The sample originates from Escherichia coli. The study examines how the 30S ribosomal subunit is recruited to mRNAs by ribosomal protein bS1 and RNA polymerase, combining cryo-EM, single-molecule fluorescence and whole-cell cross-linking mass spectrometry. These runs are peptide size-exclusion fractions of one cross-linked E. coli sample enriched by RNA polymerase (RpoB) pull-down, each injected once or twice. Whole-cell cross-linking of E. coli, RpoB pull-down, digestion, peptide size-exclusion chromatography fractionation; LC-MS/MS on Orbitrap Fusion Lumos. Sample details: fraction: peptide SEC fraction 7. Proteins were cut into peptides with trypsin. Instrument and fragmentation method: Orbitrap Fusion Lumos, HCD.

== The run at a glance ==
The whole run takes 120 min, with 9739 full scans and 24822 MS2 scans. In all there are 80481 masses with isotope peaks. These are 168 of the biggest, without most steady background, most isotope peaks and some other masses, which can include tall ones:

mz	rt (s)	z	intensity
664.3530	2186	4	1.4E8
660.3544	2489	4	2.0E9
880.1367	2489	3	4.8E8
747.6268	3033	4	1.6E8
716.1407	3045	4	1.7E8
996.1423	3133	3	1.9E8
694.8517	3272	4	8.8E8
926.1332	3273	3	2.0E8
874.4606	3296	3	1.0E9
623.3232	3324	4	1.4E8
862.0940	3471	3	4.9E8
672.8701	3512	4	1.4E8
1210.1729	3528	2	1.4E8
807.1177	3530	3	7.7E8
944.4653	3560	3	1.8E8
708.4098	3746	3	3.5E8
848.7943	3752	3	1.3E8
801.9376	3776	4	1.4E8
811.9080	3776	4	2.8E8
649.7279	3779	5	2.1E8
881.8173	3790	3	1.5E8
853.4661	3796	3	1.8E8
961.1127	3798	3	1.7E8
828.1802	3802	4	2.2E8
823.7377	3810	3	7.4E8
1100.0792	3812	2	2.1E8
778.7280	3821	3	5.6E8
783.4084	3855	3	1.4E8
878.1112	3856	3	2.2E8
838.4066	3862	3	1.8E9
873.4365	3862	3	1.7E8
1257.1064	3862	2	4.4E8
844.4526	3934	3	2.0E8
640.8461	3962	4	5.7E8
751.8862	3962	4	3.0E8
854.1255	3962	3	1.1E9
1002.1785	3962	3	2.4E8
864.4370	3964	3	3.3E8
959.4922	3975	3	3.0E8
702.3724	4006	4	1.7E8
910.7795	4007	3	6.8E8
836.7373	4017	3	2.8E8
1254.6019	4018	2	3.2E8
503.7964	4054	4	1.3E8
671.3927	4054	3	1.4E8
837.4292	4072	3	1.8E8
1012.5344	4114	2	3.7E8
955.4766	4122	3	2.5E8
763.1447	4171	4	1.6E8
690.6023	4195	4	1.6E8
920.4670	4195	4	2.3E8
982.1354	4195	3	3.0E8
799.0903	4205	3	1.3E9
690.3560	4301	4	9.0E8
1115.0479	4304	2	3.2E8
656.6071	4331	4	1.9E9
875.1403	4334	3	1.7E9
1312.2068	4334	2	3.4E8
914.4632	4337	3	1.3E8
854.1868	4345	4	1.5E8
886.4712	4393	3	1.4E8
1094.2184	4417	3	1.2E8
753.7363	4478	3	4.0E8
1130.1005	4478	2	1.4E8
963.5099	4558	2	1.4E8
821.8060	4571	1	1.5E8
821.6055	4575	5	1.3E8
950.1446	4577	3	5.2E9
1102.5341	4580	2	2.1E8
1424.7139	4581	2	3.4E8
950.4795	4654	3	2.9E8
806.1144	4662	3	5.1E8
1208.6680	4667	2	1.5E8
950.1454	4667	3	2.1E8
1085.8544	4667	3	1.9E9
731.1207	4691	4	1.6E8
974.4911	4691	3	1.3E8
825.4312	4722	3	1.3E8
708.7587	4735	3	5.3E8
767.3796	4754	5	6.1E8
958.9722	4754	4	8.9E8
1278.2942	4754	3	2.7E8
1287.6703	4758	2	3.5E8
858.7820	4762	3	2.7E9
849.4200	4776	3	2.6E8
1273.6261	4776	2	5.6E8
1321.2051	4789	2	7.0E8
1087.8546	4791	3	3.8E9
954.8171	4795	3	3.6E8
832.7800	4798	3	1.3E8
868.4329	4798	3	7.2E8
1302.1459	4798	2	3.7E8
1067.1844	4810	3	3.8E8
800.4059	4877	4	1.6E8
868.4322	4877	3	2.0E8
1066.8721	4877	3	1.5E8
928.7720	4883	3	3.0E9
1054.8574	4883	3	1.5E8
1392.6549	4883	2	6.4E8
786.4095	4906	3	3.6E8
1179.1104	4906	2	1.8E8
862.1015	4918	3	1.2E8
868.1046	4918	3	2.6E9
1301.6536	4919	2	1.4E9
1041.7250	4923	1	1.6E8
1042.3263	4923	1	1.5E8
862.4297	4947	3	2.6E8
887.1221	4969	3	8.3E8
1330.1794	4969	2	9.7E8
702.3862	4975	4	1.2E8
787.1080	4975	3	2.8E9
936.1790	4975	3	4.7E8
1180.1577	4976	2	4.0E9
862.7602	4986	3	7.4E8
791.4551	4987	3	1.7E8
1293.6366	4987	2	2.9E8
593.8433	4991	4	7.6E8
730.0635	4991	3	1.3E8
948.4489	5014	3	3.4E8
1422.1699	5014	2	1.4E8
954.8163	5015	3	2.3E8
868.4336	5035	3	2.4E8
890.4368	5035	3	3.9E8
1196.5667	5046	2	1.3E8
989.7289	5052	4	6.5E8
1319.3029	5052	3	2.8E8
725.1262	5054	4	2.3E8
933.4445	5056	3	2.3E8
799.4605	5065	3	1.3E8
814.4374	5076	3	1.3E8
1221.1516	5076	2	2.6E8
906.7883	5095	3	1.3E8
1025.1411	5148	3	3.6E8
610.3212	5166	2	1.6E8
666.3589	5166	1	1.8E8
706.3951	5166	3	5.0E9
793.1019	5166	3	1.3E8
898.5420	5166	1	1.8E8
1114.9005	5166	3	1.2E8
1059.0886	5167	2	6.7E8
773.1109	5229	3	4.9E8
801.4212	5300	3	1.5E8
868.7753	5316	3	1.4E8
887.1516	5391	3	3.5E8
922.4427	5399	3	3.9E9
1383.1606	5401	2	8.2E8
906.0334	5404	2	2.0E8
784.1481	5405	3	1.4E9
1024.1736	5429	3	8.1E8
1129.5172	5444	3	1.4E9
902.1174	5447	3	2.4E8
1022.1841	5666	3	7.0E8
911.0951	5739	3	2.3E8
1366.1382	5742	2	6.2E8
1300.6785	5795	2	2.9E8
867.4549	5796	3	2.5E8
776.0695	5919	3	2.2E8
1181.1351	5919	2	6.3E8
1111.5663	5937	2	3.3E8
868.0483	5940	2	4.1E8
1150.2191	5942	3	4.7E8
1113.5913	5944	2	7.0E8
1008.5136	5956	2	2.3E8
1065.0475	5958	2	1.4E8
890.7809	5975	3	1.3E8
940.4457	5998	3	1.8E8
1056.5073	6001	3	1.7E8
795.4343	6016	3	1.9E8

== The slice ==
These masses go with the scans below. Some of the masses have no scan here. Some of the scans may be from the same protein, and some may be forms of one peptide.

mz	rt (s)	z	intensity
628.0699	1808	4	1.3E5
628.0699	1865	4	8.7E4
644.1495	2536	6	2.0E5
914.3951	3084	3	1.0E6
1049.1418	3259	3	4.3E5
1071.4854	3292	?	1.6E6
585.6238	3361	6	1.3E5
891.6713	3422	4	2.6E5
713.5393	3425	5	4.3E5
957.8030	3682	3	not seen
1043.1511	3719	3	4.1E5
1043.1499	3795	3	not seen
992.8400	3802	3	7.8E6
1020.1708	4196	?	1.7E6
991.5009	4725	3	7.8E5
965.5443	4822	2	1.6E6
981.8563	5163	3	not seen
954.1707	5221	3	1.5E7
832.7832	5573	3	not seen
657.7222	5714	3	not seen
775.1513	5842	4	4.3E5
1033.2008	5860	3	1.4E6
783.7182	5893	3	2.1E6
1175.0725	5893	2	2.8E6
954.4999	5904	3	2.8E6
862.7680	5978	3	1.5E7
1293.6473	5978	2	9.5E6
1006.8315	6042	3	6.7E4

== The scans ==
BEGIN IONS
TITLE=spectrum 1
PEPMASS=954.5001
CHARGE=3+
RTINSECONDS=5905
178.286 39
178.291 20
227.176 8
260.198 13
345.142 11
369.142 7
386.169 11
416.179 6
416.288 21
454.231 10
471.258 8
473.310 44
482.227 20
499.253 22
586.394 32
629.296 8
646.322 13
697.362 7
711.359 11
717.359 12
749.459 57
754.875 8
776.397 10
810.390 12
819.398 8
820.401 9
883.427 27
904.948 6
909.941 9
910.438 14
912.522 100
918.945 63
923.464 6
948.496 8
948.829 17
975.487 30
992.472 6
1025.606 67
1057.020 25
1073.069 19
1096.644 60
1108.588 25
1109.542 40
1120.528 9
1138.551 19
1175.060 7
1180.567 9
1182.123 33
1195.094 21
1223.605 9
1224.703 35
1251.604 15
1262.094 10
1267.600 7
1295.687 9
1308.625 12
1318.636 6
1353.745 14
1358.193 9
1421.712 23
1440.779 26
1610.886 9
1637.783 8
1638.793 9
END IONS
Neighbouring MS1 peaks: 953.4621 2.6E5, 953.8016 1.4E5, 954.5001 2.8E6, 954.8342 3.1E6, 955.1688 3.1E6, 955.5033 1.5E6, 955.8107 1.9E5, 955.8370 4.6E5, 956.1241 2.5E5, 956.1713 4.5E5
First choice: N[+0.9840]GVNLFAGDKYAGLSEQALYYIGGVIK
Probability correct: 0.85
Protein: Glutamine synthetase (glnA, P0A9C7)
Annotated peaks: 260.198 [y2]; 345.142 [int(SEQ)]; 369.142 [b4-NH3]; 386.169 [b4]; 416.179 [int(SEQA)]; 416.288 [y4]; 471.258 [a5]; 473.310 [y5]; 482.227 [b5-NH3]; 499.253 [b5]; 586.394 [y6]; 629.296 [b6-NH3]; 646.322 [b6]; 711.359 [b14 2+]; 717.359 [b7]; 749.459 [y7]; 754.875 [b15 2+]; 810.390 [b16-H2O 2+]; 819.398 [b16 2+]; 883.427 [b17 2+]; 909.941 [b18-H2O 2+]; 910.438 [b18-NH3 2+]; 912.522 [y8]; 918.945 [b18 2+]; 948.496 [parent-H2O 3+]; 948.829 [parent-NH3 3+]; 975.487 [b19 2+]; 1025.606 [y9]; 1057.020 [b20 2+]; 1073.069 [y20 2+]; 1096.644 [y10]; 1108.588 [y21 2+]; 1138.551 [b21 2+]; 1180.567 [b11]; 1182.123 [y22 2+]; 1195.094 [b22 2+]; 1223.605 [b23 2+]; 1224.703 [y11]; 1251.604 [b12]; 1295.687 [y24 2+]; 1308.625 [b13]; 1353.745 [y12]; 1358.193 [b26 2+]; 1421.712 [b14]; 1440.779 [y13]; 1610.886 [y15]; 1637.783 [b16]; 1638.793 [b16 M+1]

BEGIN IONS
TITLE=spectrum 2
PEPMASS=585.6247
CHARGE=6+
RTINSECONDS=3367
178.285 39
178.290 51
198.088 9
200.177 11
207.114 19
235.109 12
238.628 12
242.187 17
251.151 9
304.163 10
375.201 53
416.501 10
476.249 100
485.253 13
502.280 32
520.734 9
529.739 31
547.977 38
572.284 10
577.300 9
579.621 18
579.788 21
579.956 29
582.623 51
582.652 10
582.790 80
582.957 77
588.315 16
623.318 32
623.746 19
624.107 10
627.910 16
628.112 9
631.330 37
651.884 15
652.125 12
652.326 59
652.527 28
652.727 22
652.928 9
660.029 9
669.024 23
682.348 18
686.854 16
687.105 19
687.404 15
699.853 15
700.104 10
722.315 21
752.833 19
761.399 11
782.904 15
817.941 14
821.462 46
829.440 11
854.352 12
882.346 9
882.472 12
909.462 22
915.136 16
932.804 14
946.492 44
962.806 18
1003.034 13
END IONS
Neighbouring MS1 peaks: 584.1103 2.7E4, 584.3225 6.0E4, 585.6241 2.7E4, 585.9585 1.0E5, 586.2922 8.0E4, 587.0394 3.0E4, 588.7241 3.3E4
First choice: AYTTLRDELHHLALQELPGHVSEDC[+57.0215]FTAER
Probability correct: 0.90
Protein: Bifunctional glutamine synthetase adenylyltransferase/adenylyl-removing enzyme (glnE, P30870)
Annotated peaks: 207.114 [a2]; 235.109 [b2]; 238.628 [y4 2+]; 304.163 [y2]; 375.201 [y3]; 476.249 [y4]; 582.623 [parent-H2O 6+]; 582.790 [parent-NH3 6+]; 582.957 [parent-NH3 6+ M+1]; 588.315 [b15 3+]; 623.318 [y5]; 631.330 [b16 3+]; 669.024 [b17 3+]; 752.833 [y13 2+]; 761.399 [b13 2+]; 817.941 [b14 2+]; 909.462 [b24 3+]; 946.492 [b16 2+]; 962.806 [b25 3+]; 1003.034 [b17 2+]

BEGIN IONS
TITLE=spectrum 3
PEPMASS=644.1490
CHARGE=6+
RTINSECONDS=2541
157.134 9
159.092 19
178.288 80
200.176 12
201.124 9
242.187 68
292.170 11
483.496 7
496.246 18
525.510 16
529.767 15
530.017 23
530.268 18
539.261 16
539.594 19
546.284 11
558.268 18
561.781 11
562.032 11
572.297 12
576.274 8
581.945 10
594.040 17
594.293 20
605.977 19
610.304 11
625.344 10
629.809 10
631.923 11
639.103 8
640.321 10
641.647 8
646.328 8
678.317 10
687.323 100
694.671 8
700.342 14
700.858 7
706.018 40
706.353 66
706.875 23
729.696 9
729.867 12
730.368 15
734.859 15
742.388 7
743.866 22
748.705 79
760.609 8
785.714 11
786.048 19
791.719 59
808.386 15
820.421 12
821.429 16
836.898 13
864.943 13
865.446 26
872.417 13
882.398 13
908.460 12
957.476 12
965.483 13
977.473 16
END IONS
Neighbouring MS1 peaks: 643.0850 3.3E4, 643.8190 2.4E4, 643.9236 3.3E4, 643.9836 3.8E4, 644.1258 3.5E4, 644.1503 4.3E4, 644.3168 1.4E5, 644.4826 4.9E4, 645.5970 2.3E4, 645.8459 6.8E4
First choice: FGSSISGSHVAIDDIEGAWNSSTQYEGGNKGHRPAVK with an M+1 precursor
Probability correct: 0.90
Protein: Glutamine synthetase (glnA, P0A9C7)
Annotated peaks: 159.092 [imm(W)]; 201.124 [int(SI)]; 572.297 [b12 2+]; 605.977 [y17 3+]; 625.344 [y12 2+]; 629.809 [b13 2+]; 678.317 [b14-H2O 2+]; 687.323 [b14 2+]; 706.018 [y19 3+]; 706.353 [y19 3+ M+1]; 706.875 [y13 2+]; 729.696 [y20 3+]; 734.859 [b15-H2O 2+]; 743.866 [b15 2+]; 748.705 [y21 3+]; 791.719 [y22 3+]; 808.386 [b16 2+]; 821.429 [y15 2+]; 836.898 [b17 2+]; 864.943 [y16 2+]; 865.446 [y16 2+ M+1]; 872.417 [b18 2+]; 908.460 [y17 2+]; 965.483 [y18 2+]

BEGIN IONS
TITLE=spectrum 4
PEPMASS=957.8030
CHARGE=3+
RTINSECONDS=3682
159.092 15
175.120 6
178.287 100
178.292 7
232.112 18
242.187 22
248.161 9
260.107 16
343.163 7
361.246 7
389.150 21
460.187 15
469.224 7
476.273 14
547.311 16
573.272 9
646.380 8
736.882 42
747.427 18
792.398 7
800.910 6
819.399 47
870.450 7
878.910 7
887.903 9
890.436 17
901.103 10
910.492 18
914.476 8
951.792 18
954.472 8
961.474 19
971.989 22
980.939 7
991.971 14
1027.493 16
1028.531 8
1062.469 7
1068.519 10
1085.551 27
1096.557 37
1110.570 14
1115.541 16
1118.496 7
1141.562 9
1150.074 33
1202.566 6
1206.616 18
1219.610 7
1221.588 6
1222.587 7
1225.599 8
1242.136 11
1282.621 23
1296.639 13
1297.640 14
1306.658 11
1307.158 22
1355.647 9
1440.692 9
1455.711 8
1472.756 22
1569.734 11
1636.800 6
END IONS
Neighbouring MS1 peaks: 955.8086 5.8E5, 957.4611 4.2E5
First choice: C[+57.0215]VEAIENIDNIQPGVAHSIGDSLTYR
Probability correct: 0.90
Protein: Evolved beta-galactosidase subunit beta (ebgC, P0AC73)
Annotated peaks: 175.120 [y1]; 232.112 [a2]; 260.107 [b2]; 343.163 [int(NID)]; 389.150 [b3]; 460.187 [b4]; 573.272 [b5]; 736.882 [y14 2+]; 792.398 [y15-NH3 2+]; 800.910 [y15 2+]; 914.476 [y17 2+]; 971.989 [y18 2+]; 1028.531 [y19 2+]; 1085.551 [y20 2+]; 1141.562 [y21-NH3 2+]; 1150.074 [y21 2+]; 1206.616 [y22 2+]; 1219.610 [y11]; 1242.136 [y23 2+]; 1297.640 [y24-H2O 2+]; 1306.658 [y24 2+]; 1307.158 [y24 2+ M+1]; 1472.756 [y14]

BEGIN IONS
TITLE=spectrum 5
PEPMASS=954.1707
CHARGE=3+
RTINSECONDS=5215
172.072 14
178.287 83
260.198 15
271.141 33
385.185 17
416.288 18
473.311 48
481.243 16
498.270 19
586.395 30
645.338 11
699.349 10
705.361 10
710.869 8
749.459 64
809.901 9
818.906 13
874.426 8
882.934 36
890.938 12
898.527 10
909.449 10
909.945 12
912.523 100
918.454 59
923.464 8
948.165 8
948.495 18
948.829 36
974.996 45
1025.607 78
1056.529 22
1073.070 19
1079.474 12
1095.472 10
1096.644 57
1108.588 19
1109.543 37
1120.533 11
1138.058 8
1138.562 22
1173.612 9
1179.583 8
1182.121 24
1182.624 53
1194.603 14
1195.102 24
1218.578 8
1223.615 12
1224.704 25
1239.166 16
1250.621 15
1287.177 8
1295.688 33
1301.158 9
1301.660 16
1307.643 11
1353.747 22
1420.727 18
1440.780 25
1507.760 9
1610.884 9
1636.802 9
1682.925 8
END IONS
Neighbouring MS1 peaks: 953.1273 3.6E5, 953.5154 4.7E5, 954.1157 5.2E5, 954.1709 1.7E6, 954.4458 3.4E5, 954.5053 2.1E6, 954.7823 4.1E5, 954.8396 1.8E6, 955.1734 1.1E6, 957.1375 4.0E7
Against scan 1, this peptide measures about 0.99 Da lighter. Recurring here: scan 1's y11, y12, y13, y15, y20 2+, y21 2+, y22 2+ and y24 2+. Shifted by that mass: scan 1's b4 to 385.185, b5 to 498.270, b6 to 645.338, b11 to 1179.583, b12 to 1250.621.
First choice: NGVNLFAGDKYAGLSEQALYYIGGVIK
Probability correct: 0.99
Protein: Glutamine synthetase (glnA, P0A9C7)
Annotated peaks: 172.072 [b2]; 260.198 [y2]; 271.141 [b3]; 385.185 [b4]; 416.288 [y4]; 473.311 [y5]; 481.243 [b5-NH3]; 498.270 [b5]; 586.395 [y6]; 645.338 [b6]; 699.349 [b7-NH3]; 710.869 [b14 2+]; 749.459 [y7]; 809.901 [b16-H2O 2+]; 818.906 [b16 2+]; 874.426 [b17-NH3 2+]; 882.934 [b17 2+]; 909.449 [b18-H2O 2+]; 909.945 [b18-NH3 2+]; 912.523 [y8]; 918.454 [b18 2+]; 948.165 [parent-H2O 3+]; 948.495 [parent-NH3 3+]; 948.829 [parent-NH3 3+ M+1]; 974.996 [b19 2+]; 1025.607 [y9]; 1056.529 [b20 2+]; 1073.070 [y20 2+]; 1096.644 [y10]; 1108.588 [y21 2+]; 1138.058 [b21 2+]; 1173.612 [y22-NH3 2+]; 1179.583 [b11]; 1182.121 [y22 2+]; 1182.624 [y22 2+ M+1]; 1194.603 [b22 2+]; 1195.102 [b22 2+ M+1]; 1224.704 [y11]; 1250.621 [b12]; 1287.177 [y24-NH3 2+]; 1295.688 [y24 2+]; 1301.158 [b25 2+]; 1301.660 [b25 2+ M+1]; 1307.643 [b13]; 1353.747 [y12]; 1420.727 [b14]; 1440.780 [y13]; 1507.760 [b15]; 1610.884 [y15]; 1636.802 [b16]

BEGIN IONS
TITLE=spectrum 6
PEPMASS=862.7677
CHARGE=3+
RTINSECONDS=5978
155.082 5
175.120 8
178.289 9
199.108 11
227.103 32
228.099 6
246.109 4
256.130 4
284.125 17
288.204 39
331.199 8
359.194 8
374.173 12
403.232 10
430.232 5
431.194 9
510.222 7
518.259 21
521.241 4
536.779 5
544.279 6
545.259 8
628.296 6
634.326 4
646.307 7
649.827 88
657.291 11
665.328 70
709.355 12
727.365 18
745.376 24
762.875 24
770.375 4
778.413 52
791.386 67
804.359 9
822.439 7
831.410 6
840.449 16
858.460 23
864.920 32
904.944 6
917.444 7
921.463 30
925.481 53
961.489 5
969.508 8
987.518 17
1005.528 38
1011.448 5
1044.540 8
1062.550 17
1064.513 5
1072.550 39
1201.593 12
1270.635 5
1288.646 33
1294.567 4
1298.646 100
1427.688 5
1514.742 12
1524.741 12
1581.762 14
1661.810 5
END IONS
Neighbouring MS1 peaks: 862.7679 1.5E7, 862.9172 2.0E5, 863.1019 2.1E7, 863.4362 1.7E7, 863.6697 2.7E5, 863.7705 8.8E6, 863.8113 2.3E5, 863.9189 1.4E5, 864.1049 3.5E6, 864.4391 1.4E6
First choice: STGIADTVLFGPEPEFFLFDDIR
Probability correct: 0.99
Protein: Glutamine synthetase (glnA, P0A9C7)
Annotated peaks: 155.082 [int(GP)]; 175.120 [y1]; 199.108 [int(PE-CO)]; 227.103 [int(PE)]; 228.099 [b3-H2O]; 246.109 [b3]; 284.125 [int(GPE)]; 288.204 [y2]; 331.199 [a4]; 359.194 [b4]; 374.173 [int(PEF)]; 403.232 [y3]; 430.232 [b5]; 431.194 [int(FGPE)]; 518.259 [y4]; 521.241 [int(PEFF)]; 536.779 [y8 2+]; 545.259 [b6]; 628.296 [b7-H2O]; 634.326 [int(PEFFL)]; 646.307 [b7]; 649.827 [y10 2+]; 665.328 [y5]; 727.365 [b8-H2O]; 745.376 [b8]; 762.875 [y12 2+]; 778.413 [y6]; 791.386 [y13 2+]; 840.449 [b9-H2O]; 858.460 [b9]; 864.920 [y14 2+]; 921.463 [y15 2+]; 925.481 [y7]; 987.518 [b10-H2O]; 1005.528 [b10]; 1044.540 [b11-H2O]; 1062.550 [b11]; 1072.550 [y8]; 1201.593 [y9]; 1270.635 [b13-H2O]; 1288.646 [b13]; 1298.646 [y10]; 1427.688 [y11]; 1514.742 [b15]; 1524.741 [y12]; 1581.762 [y13]; 1661.810 [b16]

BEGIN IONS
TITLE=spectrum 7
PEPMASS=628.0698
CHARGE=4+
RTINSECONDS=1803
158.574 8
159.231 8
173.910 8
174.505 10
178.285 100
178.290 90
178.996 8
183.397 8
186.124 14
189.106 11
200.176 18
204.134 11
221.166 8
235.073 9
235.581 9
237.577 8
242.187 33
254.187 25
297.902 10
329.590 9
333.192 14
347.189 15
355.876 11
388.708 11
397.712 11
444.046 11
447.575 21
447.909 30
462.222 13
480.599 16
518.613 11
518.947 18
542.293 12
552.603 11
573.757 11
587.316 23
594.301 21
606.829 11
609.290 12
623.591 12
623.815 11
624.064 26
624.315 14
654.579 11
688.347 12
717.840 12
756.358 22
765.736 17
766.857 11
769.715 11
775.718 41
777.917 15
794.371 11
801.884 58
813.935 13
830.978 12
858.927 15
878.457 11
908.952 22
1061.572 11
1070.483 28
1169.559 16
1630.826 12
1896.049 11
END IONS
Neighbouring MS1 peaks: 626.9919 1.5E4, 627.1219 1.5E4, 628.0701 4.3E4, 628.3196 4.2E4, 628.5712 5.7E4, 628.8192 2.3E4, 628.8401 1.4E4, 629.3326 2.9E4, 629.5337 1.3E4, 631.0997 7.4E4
First choice: GKE[+14.0157]QHVTIPAHQVNAEFFEEGK
Probability correct: 0.80
Protein: Glutamine synthetase (glnA, P0A9C7), if the peptide is right
Annotated peaks: 186.124 [b2]; 204.134 [y2]; 347.189 [b6 2+]; 388.708 [b7-H2O 2+]; 397.712 [b7 2+]; 447.575 [b12 3+]; 447.909 [b12 3+ M+1]; 462.222 [y4]; 480.599 [b13 3+]; 518.613 [b14 3+]; 518.947 [b14 3+ M+1]; 542.293 [b15 3+]; 594.301 [b5]; 606.829 [b11 2+]; 609.290 [y5]; 623.815 [parent-NH3 4+]; 624.064 [parent-NH3 4+ M+1]; 624.315 [parent-NH3 4+ M+2]; 717.840 [y12 2+]; 756.358 [y6]; 801.884 [y14 2+]; 908.952 [y16 2+]; 1070.483 [y9]; 1169.559 [y10]

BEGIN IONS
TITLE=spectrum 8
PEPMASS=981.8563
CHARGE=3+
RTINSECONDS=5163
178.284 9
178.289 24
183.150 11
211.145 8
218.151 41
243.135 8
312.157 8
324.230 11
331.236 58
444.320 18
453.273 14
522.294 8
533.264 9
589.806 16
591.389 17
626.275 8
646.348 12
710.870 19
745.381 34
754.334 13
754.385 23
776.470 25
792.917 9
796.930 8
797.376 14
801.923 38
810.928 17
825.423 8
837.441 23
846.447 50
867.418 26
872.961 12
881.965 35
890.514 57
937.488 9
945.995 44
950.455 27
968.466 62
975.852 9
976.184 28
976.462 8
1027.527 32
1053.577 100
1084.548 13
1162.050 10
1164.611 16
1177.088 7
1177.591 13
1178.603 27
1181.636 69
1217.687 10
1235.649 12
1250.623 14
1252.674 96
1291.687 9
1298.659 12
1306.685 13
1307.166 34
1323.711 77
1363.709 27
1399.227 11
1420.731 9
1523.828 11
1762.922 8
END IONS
First choice: SQHC[+57.0215]LQLTPILESLAAQYNGQFILAK
Probability correct: 0.99
Protein: Chaperedoxin (cnoX, P77395)
Annotated peaks: 183.150 [int(PI-CO)]; 211.145 [int(PI)]; 218.151 [y2]; 243.135 [int(LE)]; 324.230 [int(PIL)]; 331.236 [y3]; 444.320 [y4]; 453.273 [int(PILE)]; 533.264 [b9 2+]; 589.806 [b10 2+]; 591.389 [y5]; 626.275 [b5]; 646.348 [b11 2+]; 710.870 [b12 2+]; 745.381 [b13-H2O 2+]; 754.334 [b6]; 754.385 [b13 2+]; 776.470 [y7]; 801.923 [b14-H2O 2+]; 810.928 [b14 2+]; 837.441 [b15-H2O 2+]; 846.447 [b15 2+]; 867.418 [b7]; 872.961 [b16-H2O 2+]; 881.965 [b16 2+]; 890.514 [y8]; 937.488 [b17-NH3 2+]; 945.995 [b17 2+]; 950.455 [b8-H2O]; 968.466 [b8]; 975.852 [parent-H2O 3+]; 976.184 [parent-NH3 3+]; 1027.527 [b18 2+]; 1053.577 [y9]; 1084.548 [b19 2+]; 1164.611 [y10-NH3]; 1177.088 [b21 2+]; 1177.591 [b21 2+ M+1]; 1178.603 [b10]; 1181.636 [y10]; 1235.649 [y11-NH3]; 1250.623 [b22 2+]; 1252.674 [y11]; 1291.687 [b11]; 1298.659 [b23-NH3 2+]; 1306.685 [y12-NH3]; 1307.166 [b23 2+]; 1323.711 [y12]; 1363.709 [b24 2+]; 1399.227 [b25 2+]; 1420.731 [b12]; 1523.828 [y14]; 1762.922 [b16]

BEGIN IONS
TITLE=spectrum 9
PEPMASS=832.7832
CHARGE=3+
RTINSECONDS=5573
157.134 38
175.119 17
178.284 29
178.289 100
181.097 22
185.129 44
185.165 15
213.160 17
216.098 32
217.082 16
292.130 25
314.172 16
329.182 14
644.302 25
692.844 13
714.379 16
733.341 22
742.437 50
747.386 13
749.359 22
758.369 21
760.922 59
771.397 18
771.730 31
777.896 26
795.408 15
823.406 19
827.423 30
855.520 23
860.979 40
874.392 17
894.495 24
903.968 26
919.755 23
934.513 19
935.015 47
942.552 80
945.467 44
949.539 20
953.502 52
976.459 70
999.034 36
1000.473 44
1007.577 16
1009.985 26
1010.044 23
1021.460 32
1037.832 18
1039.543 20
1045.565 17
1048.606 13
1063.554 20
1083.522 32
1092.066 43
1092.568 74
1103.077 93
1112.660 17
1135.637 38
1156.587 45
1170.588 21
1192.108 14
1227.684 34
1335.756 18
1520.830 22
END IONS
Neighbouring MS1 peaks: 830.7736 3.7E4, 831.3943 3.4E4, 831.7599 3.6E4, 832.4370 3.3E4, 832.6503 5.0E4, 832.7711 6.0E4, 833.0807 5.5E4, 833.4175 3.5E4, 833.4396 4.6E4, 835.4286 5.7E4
First choice: SKGNVIDPLDMVDGISLPELLE[+14.0157]K
Probability correct: 0.20
Alternative assignments: SKGNVIDPLDMVDGISLPE[+14.0157]LLEK - 0.20
Localization is not certain.
Protein: Valine--tRNA ligase (valS, P07118), if the peptide is right
Annotated peaks under the best match: 692.844 [b13 2+]; 714.379 [b7]; 742.437 [y6]; 777.896 [b15 2+]; 855.520 [y7]; 942.552 [y8]; 1039.543 [b10]; 1112.660 [y10]; 1170.588 [b11]; 1227.684 [y11]

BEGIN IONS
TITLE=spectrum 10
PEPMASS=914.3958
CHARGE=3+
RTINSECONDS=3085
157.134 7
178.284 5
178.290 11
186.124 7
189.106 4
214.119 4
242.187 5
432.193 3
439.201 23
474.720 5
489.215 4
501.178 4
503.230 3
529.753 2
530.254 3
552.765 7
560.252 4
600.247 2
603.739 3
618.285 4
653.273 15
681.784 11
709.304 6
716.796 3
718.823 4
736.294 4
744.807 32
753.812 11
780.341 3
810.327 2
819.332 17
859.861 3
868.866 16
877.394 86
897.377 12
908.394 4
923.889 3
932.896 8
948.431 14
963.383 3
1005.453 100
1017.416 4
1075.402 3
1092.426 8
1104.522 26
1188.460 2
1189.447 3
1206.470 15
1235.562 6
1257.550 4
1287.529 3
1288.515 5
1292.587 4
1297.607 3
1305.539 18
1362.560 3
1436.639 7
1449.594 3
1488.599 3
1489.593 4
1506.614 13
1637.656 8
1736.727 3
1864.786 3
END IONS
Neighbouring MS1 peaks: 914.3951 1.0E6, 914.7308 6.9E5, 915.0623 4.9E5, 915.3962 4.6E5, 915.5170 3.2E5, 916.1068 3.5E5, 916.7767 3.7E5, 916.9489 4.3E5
First choice: NVGSFDNNDENVGSGMVGAPAC[+57.0215]GDVMK
Probability correct: 0.99
Protein: Iron-sulfur cluster assembly scaffold protein IscU (iscU, P0ACD6)
Annotated peaks: 186.124 [a2]; 214.119 [b2]; 439.201 [y8 2+]; 474.720 [y9 2+]; 501.178 [int(PAC[+57.0215]GD)]; 503.230 [y10 2+]; 552.765 [y11 2+]; 600.247 [int(PAC[+57.0215]GDV)]; 618.285 [y12 2+]; 709.304 [y6]; 718.823 [y15 2+]; 780.341 [y7]; 877.394 [y8]; 908.394 [parent-H2O 3+]; 948.431 [y9]; 963.383 [b9]; 1005.453 [y10]; 1075.402 [b10-NH3]; 1092.426 [b10]; 1104.522 [y11]; 1188.460 [b11-H2O]; 1189.447 [b11-NH3]; 1206.470 [b11]; 1235.562 [y12]; 1287.529 [b12-H2O]; 1288.515 [b12-NH3]; 1292.587 [y13]; 1305.539 [b12]; 1362.560 [b13]; 1436.639 [y15]; 1449.594 [b14]; 1488.599 [b15-H2O]; 1489.593 [b15-NH3]; 1506.614 [b15]; 1637.656 [b16]; 1736.727 [b17]; 1864.786 [b19]

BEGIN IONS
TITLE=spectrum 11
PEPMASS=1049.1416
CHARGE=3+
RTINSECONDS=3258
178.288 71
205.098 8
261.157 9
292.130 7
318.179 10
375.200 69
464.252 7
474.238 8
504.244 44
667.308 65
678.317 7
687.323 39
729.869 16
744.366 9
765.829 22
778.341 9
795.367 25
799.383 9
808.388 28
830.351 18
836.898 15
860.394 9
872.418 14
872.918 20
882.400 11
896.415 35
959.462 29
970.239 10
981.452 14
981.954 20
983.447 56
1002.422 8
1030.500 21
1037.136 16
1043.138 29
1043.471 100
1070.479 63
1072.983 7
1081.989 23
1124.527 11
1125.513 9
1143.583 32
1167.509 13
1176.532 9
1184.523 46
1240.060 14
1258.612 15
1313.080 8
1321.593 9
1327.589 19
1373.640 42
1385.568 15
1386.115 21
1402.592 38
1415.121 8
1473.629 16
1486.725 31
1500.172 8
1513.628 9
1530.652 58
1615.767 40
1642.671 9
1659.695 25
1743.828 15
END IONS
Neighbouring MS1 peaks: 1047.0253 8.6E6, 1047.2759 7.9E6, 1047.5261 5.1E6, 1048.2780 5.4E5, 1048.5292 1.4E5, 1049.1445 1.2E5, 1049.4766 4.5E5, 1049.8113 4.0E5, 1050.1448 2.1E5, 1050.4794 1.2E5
First choice: FGSSISGSHVAIDDIEGAW[+31.9898]NSSTQYEGGNK
Probability correct: 0.90
Protein: Glutamine synthetase (glnA, P0A9C7)
Annotated peaks: 205.098 [b2]; 261.157 [y2]; 292.130 [b3]; 318.179 [y3]; 375.200 [y4]; 474.238 [b5-H2O]; 504.244 [y5]; 667.308 [y6]; 678.317 [b14-H2O 2+]; 687.323 [b14 2+]; 765.829 [y14 2+]; 778.341 [y7-NH3]; 795.367 [y7]; 799.383 [b16-H2O 2+]; 808.388 [b16 2+]; 830.351 [y15 2+]; 836.898 [b17 2+]; 860.394 [b9]; 872.418 [b18 2+]; 872.918 [b18 2+ M+1]; 896.415 [y8]; 959.462 [b10]; 981.452 [b19 2+]; 981.954 [b19 2+ M+1]; 983.447 [y9]; 1030.500 [b11]; 1043.138 [parent-H2O 3+]; 1043.471 [parent-NH3 3+]; 1070.479 [y10]; 1072.983 [b21-H2O 2+]; 1081.989 [b21 2+]; 1125.513 [b22 2+]; 1143.583 [b12]; 1184.523 [y11]; 1240.060 [b24 2+]; 1258.612 [b13]; 1313.080 [b25-NH3 2+]; 1321.593 [b25 2+]; 1327.589 [y25 2+]; 1373.640 [b14]; 1385.568 [y12-NH3]; 1386.115 [b26 2+]; 1402.592 [y12]; 1473.629 [y13]; 1486.725 [b15]; 1513.628 [y14-NH3]; 1530.652 [y14]; 1615.767 [b16]; 1642.671 [y15-NH3]; 1659.695 [y15]; 1743.828 [b18]

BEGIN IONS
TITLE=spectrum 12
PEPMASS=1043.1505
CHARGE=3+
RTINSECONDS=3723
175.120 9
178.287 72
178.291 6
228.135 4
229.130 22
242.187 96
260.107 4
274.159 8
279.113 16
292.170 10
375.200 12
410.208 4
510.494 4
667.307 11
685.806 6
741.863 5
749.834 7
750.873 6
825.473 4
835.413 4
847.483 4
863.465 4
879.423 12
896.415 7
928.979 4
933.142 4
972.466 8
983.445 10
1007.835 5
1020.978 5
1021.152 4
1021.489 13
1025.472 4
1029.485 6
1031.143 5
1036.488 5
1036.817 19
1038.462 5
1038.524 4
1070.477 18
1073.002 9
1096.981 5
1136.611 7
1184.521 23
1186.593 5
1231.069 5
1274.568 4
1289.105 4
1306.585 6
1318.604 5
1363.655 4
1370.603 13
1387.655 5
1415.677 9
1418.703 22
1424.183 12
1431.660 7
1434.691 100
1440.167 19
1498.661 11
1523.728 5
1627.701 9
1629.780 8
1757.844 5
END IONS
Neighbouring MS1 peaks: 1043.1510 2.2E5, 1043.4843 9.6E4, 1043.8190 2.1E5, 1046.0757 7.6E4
First choice: unidentified

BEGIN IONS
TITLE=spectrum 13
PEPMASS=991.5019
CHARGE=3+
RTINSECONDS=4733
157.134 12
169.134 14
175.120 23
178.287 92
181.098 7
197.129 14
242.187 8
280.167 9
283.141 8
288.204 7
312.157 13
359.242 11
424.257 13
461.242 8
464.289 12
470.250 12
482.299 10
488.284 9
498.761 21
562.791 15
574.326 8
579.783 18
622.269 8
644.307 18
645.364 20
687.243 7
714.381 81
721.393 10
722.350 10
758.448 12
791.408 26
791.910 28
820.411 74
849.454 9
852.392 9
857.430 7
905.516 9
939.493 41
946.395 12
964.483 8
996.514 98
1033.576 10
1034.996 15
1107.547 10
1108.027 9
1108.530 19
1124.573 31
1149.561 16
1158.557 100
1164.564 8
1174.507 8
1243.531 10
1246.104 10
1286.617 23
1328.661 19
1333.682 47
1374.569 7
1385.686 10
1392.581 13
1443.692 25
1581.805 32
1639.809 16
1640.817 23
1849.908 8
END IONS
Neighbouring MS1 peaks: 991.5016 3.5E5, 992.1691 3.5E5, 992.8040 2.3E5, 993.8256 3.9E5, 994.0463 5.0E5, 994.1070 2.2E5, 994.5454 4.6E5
First choice: AIPTVYLFQN[+0.9840]GQPVDGFQGPQPEEAIR
Probability correct: 0.95
Alternative assignments: AIPTVYLFQNGQ[+0.9840]PVDGFQGPQPEEAIR - 0.05
Localization is not certain.
Protein: Chaperedoxin (cnoX, P77395)
Annotated peaks under the best match: 157.134 [a2]; 169.134 [int(PV-CO)]; 175.120 [y1]; 197.129 [int(PV)]; 283.141 [int(GQP)]; 288.204 [y2]; 312.157 [int(PVD)]; 359.242 [y3]; 461.242 [y8-H2O 2+]; 464.289 [b5-H2O]; 470.250 [y8 2+]; 482.299 [b5]; 488.284 [y4]; 498.761 [y9 2+]; 562.791 [y10 2+]; 574.326 [int(PTVYL)]; 644.307 [int(PVDGFQ)]; 645.364 [b6]; 714.381 [y6]; 721.393 [int(PTVYLF)]; 722.350 [y13 2+]; 758.448 [b7]; 820.411 [y15 2+]; 905.516 [b8]; 939.493 [y8]; 996.514 [y9]; 1033.576 [b9]; 1107.547 [y10-NH3]; 1108.027 [y20 2+]; 1108.530 [y20 2+ M+1]; 1124.573 [y10]; 1164.564 [y21 2+]; 1246.104 [y22 2+]; 1328.661 [y12]; 1333.682 [b12]; 1385.686 [y25-H2O 2+]; 1443.692 [y13]; 1639.809 [y15]; 1640.817 [y15 M+1]

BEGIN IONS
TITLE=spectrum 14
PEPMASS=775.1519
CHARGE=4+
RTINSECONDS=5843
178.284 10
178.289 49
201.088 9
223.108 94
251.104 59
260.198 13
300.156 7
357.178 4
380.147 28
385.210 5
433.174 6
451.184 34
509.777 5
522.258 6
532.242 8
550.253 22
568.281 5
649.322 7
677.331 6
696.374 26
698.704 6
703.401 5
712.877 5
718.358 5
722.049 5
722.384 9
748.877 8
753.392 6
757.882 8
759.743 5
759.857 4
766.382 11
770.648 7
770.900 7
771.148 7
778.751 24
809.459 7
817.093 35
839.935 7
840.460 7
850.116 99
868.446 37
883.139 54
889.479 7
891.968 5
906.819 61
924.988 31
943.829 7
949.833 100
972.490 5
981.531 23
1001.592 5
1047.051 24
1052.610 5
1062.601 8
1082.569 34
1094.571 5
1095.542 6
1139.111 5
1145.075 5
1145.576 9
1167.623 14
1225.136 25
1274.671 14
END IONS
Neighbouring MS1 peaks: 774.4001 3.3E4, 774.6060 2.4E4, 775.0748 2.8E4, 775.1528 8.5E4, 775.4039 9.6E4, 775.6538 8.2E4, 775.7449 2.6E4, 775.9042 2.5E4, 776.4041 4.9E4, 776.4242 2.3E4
First choice: SYEAVVDGLAMLIGSHC[+57.0215]EIVLHSLQDLK
Probability correct: 0.99
Protein: Uncharacterized protein YheO (yheO, P64624)
Annotated peaks: 201.088 [int(EA)]; 223.108 [a2]; 251.104 [b2]; 260.198 [y2]; 300.156 [int(EAV)]; 357.178 [int(LQD)]; 380.147 [b3]; 385.210 [int(AVVD)]; 433.174 [b4-H2O]; 451.184 [b4]; 522.258 [a5]; 532.242 [b5-H2O]; 550.253 [b5]; 649.322 [b6]; 703.401 [y6]; 722.049 [y19 3+]; 722.384 [y19 3+ M+1]; 753.392 [y27 4+]; 759.743 [y20 3+]; 770.648 [parent-H2O 4+]; 770.900 [parent-NH3 4+]; 771.148 [parent-NH3 4+ M+1]; 778.751 [y21 3+]; 817.093 [y22 3+]; 839.935 [y14 2+]; 840.460 [y7]; 850.116 [y23 3+]; 868.446 [y15 2+]; 883.139 [y24 3+]; 906.819 [y25 3+]; 924.988 [y16 2+]; 949.833 [y26 3+]; 981.531 [y17 2+]; 1047.051 [y18 2+]; 1052.610 [y9]; 1082.569 [y19 2+]; 1139.111 [y20 2+]; 1167.623 [y21 2+]; 1225.136 [y22 2+]; 1274.671 [y23 2+]

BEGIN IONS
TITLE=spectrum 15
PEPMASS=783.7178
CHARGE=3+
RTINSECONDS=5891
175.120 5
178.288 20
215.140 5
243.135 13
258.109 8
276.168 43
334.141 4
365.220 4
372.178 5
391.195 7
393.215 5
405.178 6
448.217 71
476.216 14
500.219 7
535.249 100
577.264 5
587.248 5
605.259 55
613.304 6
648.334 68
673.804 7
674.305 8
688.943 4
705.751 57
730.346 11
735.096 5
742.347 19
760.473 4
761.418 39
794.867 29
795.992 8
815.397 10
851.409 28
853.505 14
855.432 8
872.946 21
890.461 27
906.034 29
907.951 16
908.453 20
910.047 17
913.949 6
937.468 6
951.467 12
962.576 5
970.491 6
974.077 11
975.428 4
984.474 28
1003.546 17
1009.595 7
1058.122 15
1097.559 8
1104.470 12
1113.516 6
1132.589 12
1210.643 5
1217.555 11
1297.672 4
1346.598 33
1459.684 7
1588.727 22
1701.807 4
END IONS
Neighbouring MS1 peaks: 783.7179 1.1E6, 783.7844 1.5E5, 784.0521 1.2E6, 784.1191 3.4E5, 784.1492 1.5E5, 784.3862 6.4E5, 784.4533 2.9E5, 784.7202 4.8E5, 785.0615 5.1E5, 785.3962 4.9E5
First choice: AGEFAEPIC[+57.0215]ELELELLSGDTR
Probability correct: 0.99
Protein: Inorganic triphosphatase (ygiF, P30871)
Annotated peaks: 175.120 [y1]; 215.140 [int(EL-CO)]; 243.135 [int(EL)]; 258.109 [b3]; 276.168 [y2]; 334.141 [int(GEF)]; 372.178 [int(ELE)]; 391.195 [y3]; 405.178 [b4]; 448.217 [y4]; 476.216 [b5]; 500.219 [int(EPIC[+57.0215])]; 535.249 [y5]; 577.264 [a6]; 587.248 [b6-H2O]; 605.259 [b6]; 613.304 [int(PIC[+57.0215]EL)]; 648.334 [y6]; 742.347 [int(PIC[+57.0215]ELE)]; 761.418 [y7]; 815.397 [b8]; 872.946 [y15 2+]; 890.461 [y8]; 937.468 [y16 2+]; 975.428 [b9]; 1003.546 [y9]; 1104.470 [b10]; 1132.589 [y10]; 1217.555 [b11]; 1346.598 [b12]; 1459.684 [b13]; 1588.727 [b14]; 1701.807 [b15]

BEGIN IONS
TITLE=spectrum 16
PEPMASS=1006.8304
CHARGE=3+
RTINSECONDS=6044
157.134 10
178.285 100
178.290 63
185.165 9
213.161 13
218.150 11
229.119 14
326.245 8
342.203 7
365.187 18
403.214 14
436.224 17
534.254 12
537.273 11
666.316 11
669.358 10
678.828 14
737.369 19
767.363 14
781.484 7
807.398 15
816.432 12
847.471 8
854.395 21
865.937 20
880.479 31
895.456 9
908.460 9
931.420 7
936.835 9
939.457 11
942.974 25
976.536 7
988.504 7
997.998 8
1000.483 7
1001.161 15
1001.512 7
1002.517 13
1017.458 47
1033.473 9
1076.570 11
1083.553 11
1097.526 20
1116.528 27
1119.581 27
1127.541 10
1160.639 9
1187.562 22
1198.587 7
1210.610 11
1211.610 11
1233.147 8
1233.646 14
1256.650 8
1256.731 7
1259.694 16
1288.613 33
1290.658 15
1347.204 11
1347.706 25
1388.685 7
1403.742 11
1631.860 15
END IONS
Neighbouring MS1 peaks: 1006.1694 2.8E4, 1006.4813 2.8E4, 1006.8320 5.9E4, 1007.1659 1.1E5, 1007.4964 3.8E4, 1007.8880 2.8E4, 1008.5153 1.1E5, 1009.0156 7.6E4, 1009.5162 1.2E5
First choice: DLLTQC[+57.0215]EATIASAVSAVTAVYSTETAM[+15.9949]AK
Probability correct: 0.99
Protein: Inorganic triphosphatase (ygiF, P30871)
Annotated peaks: 218.150 [y2]; 229.119 [b2]; 342.203 [b3]; 365.187 [y3]; 436.224 [y4]; 537.273 [y5]; 666.316 [y6]; 767.363 [y7]; 854.395 [y8]; 931.420 [b8]; 1001.161 [parent-NH3 3+]; 1017.458 [y9]; 1116.528 [y10]; 1127.541 [b10-H2O]; 1187.562 [y11]; 1198.587 [b11-H2O]; 1288.613 [y12]

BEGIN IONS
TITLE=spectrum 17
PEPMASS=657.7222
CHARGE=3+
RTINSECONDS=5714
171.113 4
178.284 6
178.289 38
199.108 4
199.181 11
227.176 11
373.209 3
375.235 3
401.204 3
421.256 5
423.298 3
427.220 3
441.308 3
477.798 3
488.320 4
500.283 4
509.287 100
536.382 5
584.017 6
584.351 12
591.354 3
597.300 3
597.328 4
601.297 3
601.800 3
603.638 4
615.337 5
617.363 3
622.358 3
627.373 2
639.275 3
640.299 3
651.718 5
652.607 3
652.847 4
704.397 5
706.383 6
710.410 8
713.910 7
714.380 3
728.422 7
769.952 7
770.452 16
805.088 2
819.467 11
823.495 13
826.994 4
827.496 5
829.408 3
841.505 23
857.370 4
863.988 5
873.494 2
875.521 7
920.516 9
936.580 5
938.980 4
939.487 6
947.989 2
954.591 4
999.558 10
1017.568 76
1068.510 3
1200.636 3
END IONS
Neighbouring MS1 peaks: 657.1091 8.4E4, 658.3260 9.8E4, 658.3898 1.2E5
First choice: LIITITEGIPTLDMLTVK
Probability correct: 0.90
Protein: Succinate--CoA ligase [ADP-forming] subunit alpha (sucD, P0AGF1)
Annotated peaks: 171.113 [int(GI)]; 199.108 [int(PT)]; 199.181 [a2]; 227.176 [b2]; 401.204 [int(ITEG)]; 423.298 [b4-H2O]; 427.220 [int(PTLD)]; 441.308 [b4]; 500.283 [y9-H2O 2+]; 509.287 [y9 2+]; 536.382 [b5-H2O]; 591.354 [y5]; 651.718 [parent-H2O 3+]; 706.383 [y6]; 819.467 [y7]; 823.495 [b8-H2O]; 841.505 [b8]; 863.988 [y16-H2O 2+]; 920.516 [y8]; 936.580 [b9-H2O]; 954.591 [b9]; 999.558 [y9-H2O]; 1017.568 [y9]

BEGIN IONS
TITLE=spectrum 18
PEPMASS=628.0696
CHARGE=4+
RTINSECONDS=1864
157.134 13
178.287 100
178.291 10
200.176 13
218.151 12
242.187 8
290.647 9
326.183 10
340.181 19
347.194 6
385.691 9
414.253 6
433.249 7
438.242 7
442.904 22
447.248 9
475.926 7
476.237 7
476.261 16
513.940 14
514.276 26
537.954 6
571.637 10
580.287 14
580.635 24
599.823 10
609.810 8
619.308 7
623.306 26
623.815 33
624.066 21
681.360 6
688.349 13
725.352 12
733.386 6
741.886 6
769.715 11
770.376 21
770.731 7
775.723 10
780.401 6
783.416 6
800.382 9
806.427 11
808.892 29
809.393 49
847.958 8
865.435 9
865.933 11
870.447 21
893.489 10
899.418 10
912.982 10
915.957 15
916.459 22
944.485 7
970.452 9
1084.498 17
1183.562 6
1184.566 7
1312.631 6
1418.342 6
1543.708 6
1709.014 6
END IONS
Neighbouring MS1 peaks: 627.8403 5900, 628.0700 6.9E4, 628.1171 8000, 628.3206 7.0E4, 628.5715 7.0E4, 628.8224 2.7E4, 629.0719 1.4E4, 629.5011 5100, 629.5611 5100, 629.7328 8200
First choice: GKEQHVTIPAHQVNAEFFEE[+14.0157]GK
Probability correct: 0.40
Alternative assignments: GKEQHVTIPAHQVNAEFFEEGK[+14.0157] - 0.20
Localization is not certain.
Protein: Glutamine synthetase (glnA, P0A9C7), if the peptide is right
Annotated peaks under the best match: 290.647 [b5 2+]; 340.181 [b6 2+]; 347.194 [y3]; 385.691 [y6 2+]; 438.242 [b8-H2O 2+]; 442.904 [b12 3+]; 447.248 [b8 2+]; 475.926 [b13 3+]; 476.237 [y4]; 513.940 [b14 3+]; 514.276 [b14 3+ M+1]; 580.287 [b5]; 580.635 [b16 3+]; 599.823 [b11 2+]; 623.306 [y5]; 623.815 [parent-NH3 4+]; 624.066 [parent-NH3 4+ M+1]; 770.376 [y6]; 780.401 [b7]; 800.382 [y14-NH3 2+]; 808.892 [y14 2+]; 809.393 [y14 2+ M+1]; 865.435 [y15 2+]; 865.933 [y15 2+ M+1]; 870.447 [b16 2+]; 893.489 [b8]; 899.418 [y7]; 915.957 [y16 2+]; 916.459 [y16 2+ M+1]; 970.452 [y8]; 1084.498 [y9]; 1183.562 [y10]; 1184.566 [y10 M+1]

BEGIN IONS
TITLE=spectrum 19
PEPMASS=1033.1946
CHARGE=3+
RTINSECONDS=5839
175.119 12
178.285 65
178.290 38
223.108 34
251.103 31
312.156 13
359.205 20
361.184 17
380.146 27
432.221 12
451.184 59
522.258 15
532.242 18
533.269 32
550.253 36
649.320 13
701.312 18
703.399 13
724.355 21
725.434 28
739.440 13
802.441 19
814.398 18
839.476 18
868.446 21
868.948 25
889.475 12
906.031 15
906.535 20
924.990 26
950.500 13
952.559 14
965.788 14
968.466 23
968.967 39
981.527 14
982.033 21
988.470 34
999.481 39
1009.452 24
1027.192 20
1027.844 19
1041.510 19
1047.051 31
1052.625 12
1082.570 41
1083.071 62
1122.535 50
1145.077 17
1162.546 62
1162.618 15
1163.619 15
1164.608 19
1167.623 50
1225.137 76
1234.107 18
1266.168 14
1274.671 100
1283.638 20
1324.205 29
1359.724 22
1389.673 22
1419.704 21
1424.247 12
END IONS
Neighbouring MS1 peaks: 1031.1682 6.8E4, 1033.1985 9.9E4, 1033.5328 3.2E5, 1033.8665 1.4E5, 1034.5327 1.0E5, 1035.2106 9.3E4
Same neutral mass as scan 14, in a different charge state and at about the same time. The peaks in common include that scan's y15 2+, y16 2+, y17 2+, y18 2+, y19 2+, y21 2+, y22 2+ and y23 2+.
First choice: SYEAVVDGLAMLIGSHC[+57.0215]EIVLHSLQDLK
Probability correct: 0.99
Protein: Uncharacterized protein YheO (yheO, P64624)
Annotated peaks: 223.108 [a2]; 251.103 [b2]; 380.146 [b3]; 451.184 [b4]; 522.258 [a5]; 532.242 [b5-H2O]; 550.253 [b5]; 649.320 [b6]; 703.399 [y6]; 868.446 [y15 2+]; 868.948 [y15 2+ M+1]; 924.990 [y16 2+]; 981.527 [y17 2+]; 982.033 [y17 2+ M+1]; 1027.192 [parent-H2O 3+]; 1047.051 [y18 2+]; 1082.570 [y19 2+]; 1083.071 [y19 2+ M+1]; 1167.623 [y21 2+]; 1225.137 [y22 2+]; 1266.168 [y23-NH3 2+]; 1274.671 [y23 2+]; 1324.205 [y24 2+]; 1359.724 [y25 2+]; 1424.247 [y26 2+]

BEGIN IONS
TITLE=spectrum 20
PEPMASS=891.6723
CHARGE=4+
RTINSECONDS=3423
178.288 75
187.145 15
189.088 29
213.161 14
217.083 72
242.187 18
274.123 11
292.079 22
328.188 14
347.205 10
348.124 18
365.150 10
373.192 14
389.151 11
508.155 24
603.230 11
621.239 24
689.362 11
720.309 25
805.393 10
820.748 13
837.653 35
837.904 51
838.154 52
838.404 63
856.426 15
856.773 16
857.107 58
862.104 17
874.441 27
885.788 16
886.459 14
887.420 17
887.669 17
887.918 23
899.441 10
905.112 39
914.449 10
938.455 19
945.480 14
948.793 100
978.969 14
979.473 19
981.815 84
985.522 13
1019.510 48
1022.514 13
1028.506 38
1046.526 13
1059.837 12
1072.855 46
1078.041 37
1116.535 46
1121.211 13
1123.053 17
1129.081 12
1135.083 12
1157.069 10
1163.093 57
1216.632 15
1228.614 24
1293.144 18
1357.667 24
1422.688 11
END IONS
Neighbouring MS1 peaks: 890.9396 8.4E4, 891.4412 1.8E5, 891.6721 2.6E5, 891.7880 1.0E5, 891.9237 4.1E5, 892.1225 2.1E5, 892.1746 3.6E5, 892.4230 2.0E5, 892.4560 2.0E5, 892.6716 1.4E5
First choice: SEMC[+57.0215]LVMEQMGLVVEAHHHEVATAGQNEVATR
Probability correct: 0.99
Protein: Glutamine synthetase (glnA, P0A9C7)
Annotated peaks: 189.088 [a2]; 213.161 [int(LV)]; 217.083 [b2]; 274.123 [int(C[+57.0215]L)]; 292.079 [int(MC[+57.0215])]; 328.188 [int(VVE)]; 347.205 [y3]; 348.124 [b3]; 373.192 [int(C[+57.0215]LV)]; 389.151 [int(MEQ)]; 508.155 [b4]; 603.230 [b5-H2O]; 621.239 [b5]; 689.362 [y6]; 720.309 [b6]; 837.653 [y30 4+]; 837.904 [y30 4+ M+1]; 838.154 [y30 4+ M+2]; 838.404 [y30 4+ M+3]; 856.426 [y8-H2O]; 862.104 [y24 3+]; 874.441 [y8]; 887.420 [parent-NH3 4+]; 887.669 [parent-NH3 4+ M+1]; 887.918 [parent-NH3 4+ M+2]; 905.112 [y25 3+]; 914.449 [y17 2+]; 945.480 [y9]; 948.793 [y26 3+]; 978.969 [y18 2+]; 979.473 [y18 2+ M+1]; 981.815 [y27 3+]; 1019.510 [y28 3+]; 1028.506 [y19 2+]; 1046.526 [y10]; 1072.855 [y29 3+]; 1078.041 [y20 2+]; 1116.535 [y30 3+]; 1163.093 [y22 2+]; 1216.632 [y12]; 1228.614 [y23 2+]; 1422.688 [y26 2+]

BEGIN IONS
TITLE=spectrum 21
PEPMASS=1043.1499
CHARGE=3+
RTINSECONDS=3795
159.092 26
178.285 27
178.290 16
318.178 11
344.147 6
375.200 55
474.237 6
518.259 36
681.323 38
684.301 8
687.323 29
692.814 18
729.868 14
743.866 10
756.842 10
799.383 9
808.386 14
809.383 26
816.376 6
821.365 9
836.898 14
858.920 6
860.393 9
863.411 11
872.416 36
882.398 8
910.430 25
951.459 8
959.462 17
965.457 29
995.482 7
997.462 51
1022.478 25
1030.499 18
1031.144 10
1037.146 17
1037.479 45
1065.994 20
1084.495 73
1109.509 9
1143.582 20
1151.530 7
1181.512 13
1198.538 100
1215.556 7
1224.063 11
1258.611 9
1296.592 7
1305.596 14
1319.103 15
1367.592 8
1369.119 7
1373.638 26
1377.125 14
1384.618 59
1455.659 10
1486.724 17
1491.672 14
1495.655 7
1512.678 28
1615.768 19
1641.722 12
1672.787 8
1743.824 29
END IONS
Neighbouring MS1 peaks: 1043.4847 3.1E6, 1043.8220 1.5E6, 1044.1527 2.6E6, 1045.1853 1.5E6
Relative to scan 11, the neutral mass is about 17.98 Da lighter. Shared peaks include scan 11's b15, b16, b16 2+, b17 2+, b18, b18 2+, y3 and y4. Shifted by that mass, divided by the ion's charge: that scan's b26 2+ to 1377.125, y12 to 1384.618, y13 to 1455.659, y14 to 1512.678, y14 2+ to 756.842.
First choice: FGSSISGSHVAIDDIEGAWNSSTQYE[+14.0157]GGNK
Probability correct: 0.90
Protein: Glutamine synthetase (glnA, P0A9C7)
Annotated peaks: 159.092 [imm(W)]; 318.178 [y3]; 344.147 [int(IDD)]; 375.200 [y4]; 474.237 [b5-H2O]; 518.259 [y5]; 681.323 [y6]; 684.301 [y12-NH3 2+]; 687.323 [b14 2+]; 692.814 [y12 2+]; 743.866 [b15 2+]; 756.842 [y14 2+]; 799.383 [b16-H2O 2+]; 808.386 [b16 2+]; 809.383 [y7]; 821.365 [y15 2+]; 836.898 [b17 2+]; 860.393 [b9]; 863.411 [b18-H2O 2+]; 872.416 [b18 2+]; 910.430 [y8]; 959.462 [b10]; 965.457 [b19 2+]; 997.462 [y9]; 1022.478 [b20 2+]; 1030.499 [b11]; 1037.146 [parent-H2O 3+]; 1037.479 [parent-NH3 3+]; 1065.994 [b21 2+]; 1084.495 [y10]; 1109.509 [b22 2+]; 1143.582 [b12]; 1151.530 [b23-NH3 2+]; 1181.512 [y11-NH3]; 1198.538 [y11]; 1215.556 [b24-NH3 2+]; 1224.063 [b24 2+]; 1258.611 [b13]; 1296.592 [b25-H2O 2+]; 1305.596 [b25 2+]; 1367.592 [y12-NH3]; 1373.638 [b14]; 1377.125 [b26 2+]; 1384.618 [y12]; 1455.659 [y13]; 1486.724 [b15]; 1495.655 [y14-NH3]; 1512.678 [y14]; 1615.768 [b16]; 1641.722 [y15]; 1672.787 [b17]; 1743.824 [b18]

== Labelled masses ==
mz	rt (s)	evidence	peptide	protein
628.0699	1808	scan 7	GKE[+14.0157]QHVTIPAHQVNAEFFEEGK (uncertain)	glnA, if the peptide is right
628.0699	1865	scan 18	GKEQHVTIPAHQVNAEFFEE[+14.0157]GK (only a guess)	glnA, if the peptide is right
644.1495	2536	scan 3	FGSSISGSHVAIDDIEGAWNSSTQYEGGNKGHRPAVK with an M+1 precursor	glnA
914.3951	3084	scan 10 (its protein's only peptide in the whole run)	NVGSFDNNDENVGSGMVGAPAC[+57.0215]GDVMK	iscU (rests on one peptide)
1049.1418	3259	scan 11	FGSSISGSHVAIDDIEGAW[+31.9898]NSSTQYEGGNK	glnA
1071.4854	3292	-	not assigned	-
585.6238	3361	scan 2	AYTTLRDELHHLALQELPGHVSEDC[+57.0215]FTAER	glnE
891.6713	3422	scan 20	SEMC[+57.0215]LVMEQMGLVVEAHHHEVATAGQNEVATR	glnA
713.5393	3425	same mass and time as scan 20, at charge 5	SEMC[+57.0215]LVMEQMGLVVEAHHHEVATAGQNEVATR	glnA
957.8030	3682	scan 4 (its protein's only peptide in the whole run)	C[+57.0215]VEAIENIDNIQPGVAHSIGDSLTYR	ebgC (rests on one peptide)
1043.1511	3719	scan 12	not assigned	-
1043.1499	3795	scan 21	FGSSISGSHVAIDDIEGAWNSSTQYE[+14.0157]GGNK	glnA
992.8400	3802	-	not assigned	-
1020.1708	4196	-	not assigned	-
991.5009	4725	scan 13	AIPTVYLFQN[+0.9840]GQPVDGFQGPQPEEAIR (site uncertain)	cnoX
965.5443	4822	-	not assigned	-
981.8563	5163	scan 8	SQHC[+57.0215]LQLTPILESLAAQYNGQFILAK	cnoX
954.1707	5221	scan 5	NGVNLFAGDKYAGLSEQALYYIGGVIK	glnA
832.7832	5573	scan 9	SKGNVIDPLDMVDGISLPELLE[+14.0157]K (only a guess)	valS, if the peptide is right
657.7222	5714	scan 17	LIITITEGIPTLDMLTVK	sucD
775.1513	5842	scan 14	SYEAVVDGLAMLIGSHC[+57.0215]EIVLHSLQDLK	yheO
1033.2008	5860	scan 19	SYEAVVDGLAMLIGSHC[+57.0215]EIVLHSLQDLK	yheO
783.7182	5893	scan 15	AGEFAEPIC[+57.0215]ELELELLSGDTR	ygiF
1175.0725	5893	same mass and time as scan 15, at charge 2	AGEFAEPIC[+57.0215]ELELELLSGDTR	ygiF
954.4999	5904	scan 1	N[+0.9840]GVNLFAGDKYAGLSEQALYYIGGVIK	glnA
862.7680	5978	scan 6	STGIADTVLFGPEPEFFLFDDIR	glnA
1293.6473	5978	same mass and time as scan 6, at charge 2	STGIADTVLFGPEPEFFLFDDIR	glnA
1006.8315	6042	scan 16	DLLTQC[+57.0215]EATIASAVSAVTAVYSTETAM[+15.9949]AK	ygiF

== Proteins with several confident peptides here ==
- Scans 1, 3, 5, 6, 11, 20 and 21: 5 peptides of Glutamine synthetase (glnA, P0A9C7). These scans cover residues 118-177, 194-225 and 278-304 of its 469 residues. Scans 7 and 18 may belong here too.
- Scans 8 and 13: 2 peptides of Chaperedoxin (cnoX, P77395). These scans cover residues 35-60 and 77-103 of its 284 residues.
- Scans 15 and 16: 2 peptides of Inorganic triphosphatase (ygiF, P30871). These scans cover residues 149-169 and 282-310 of its 433 residues.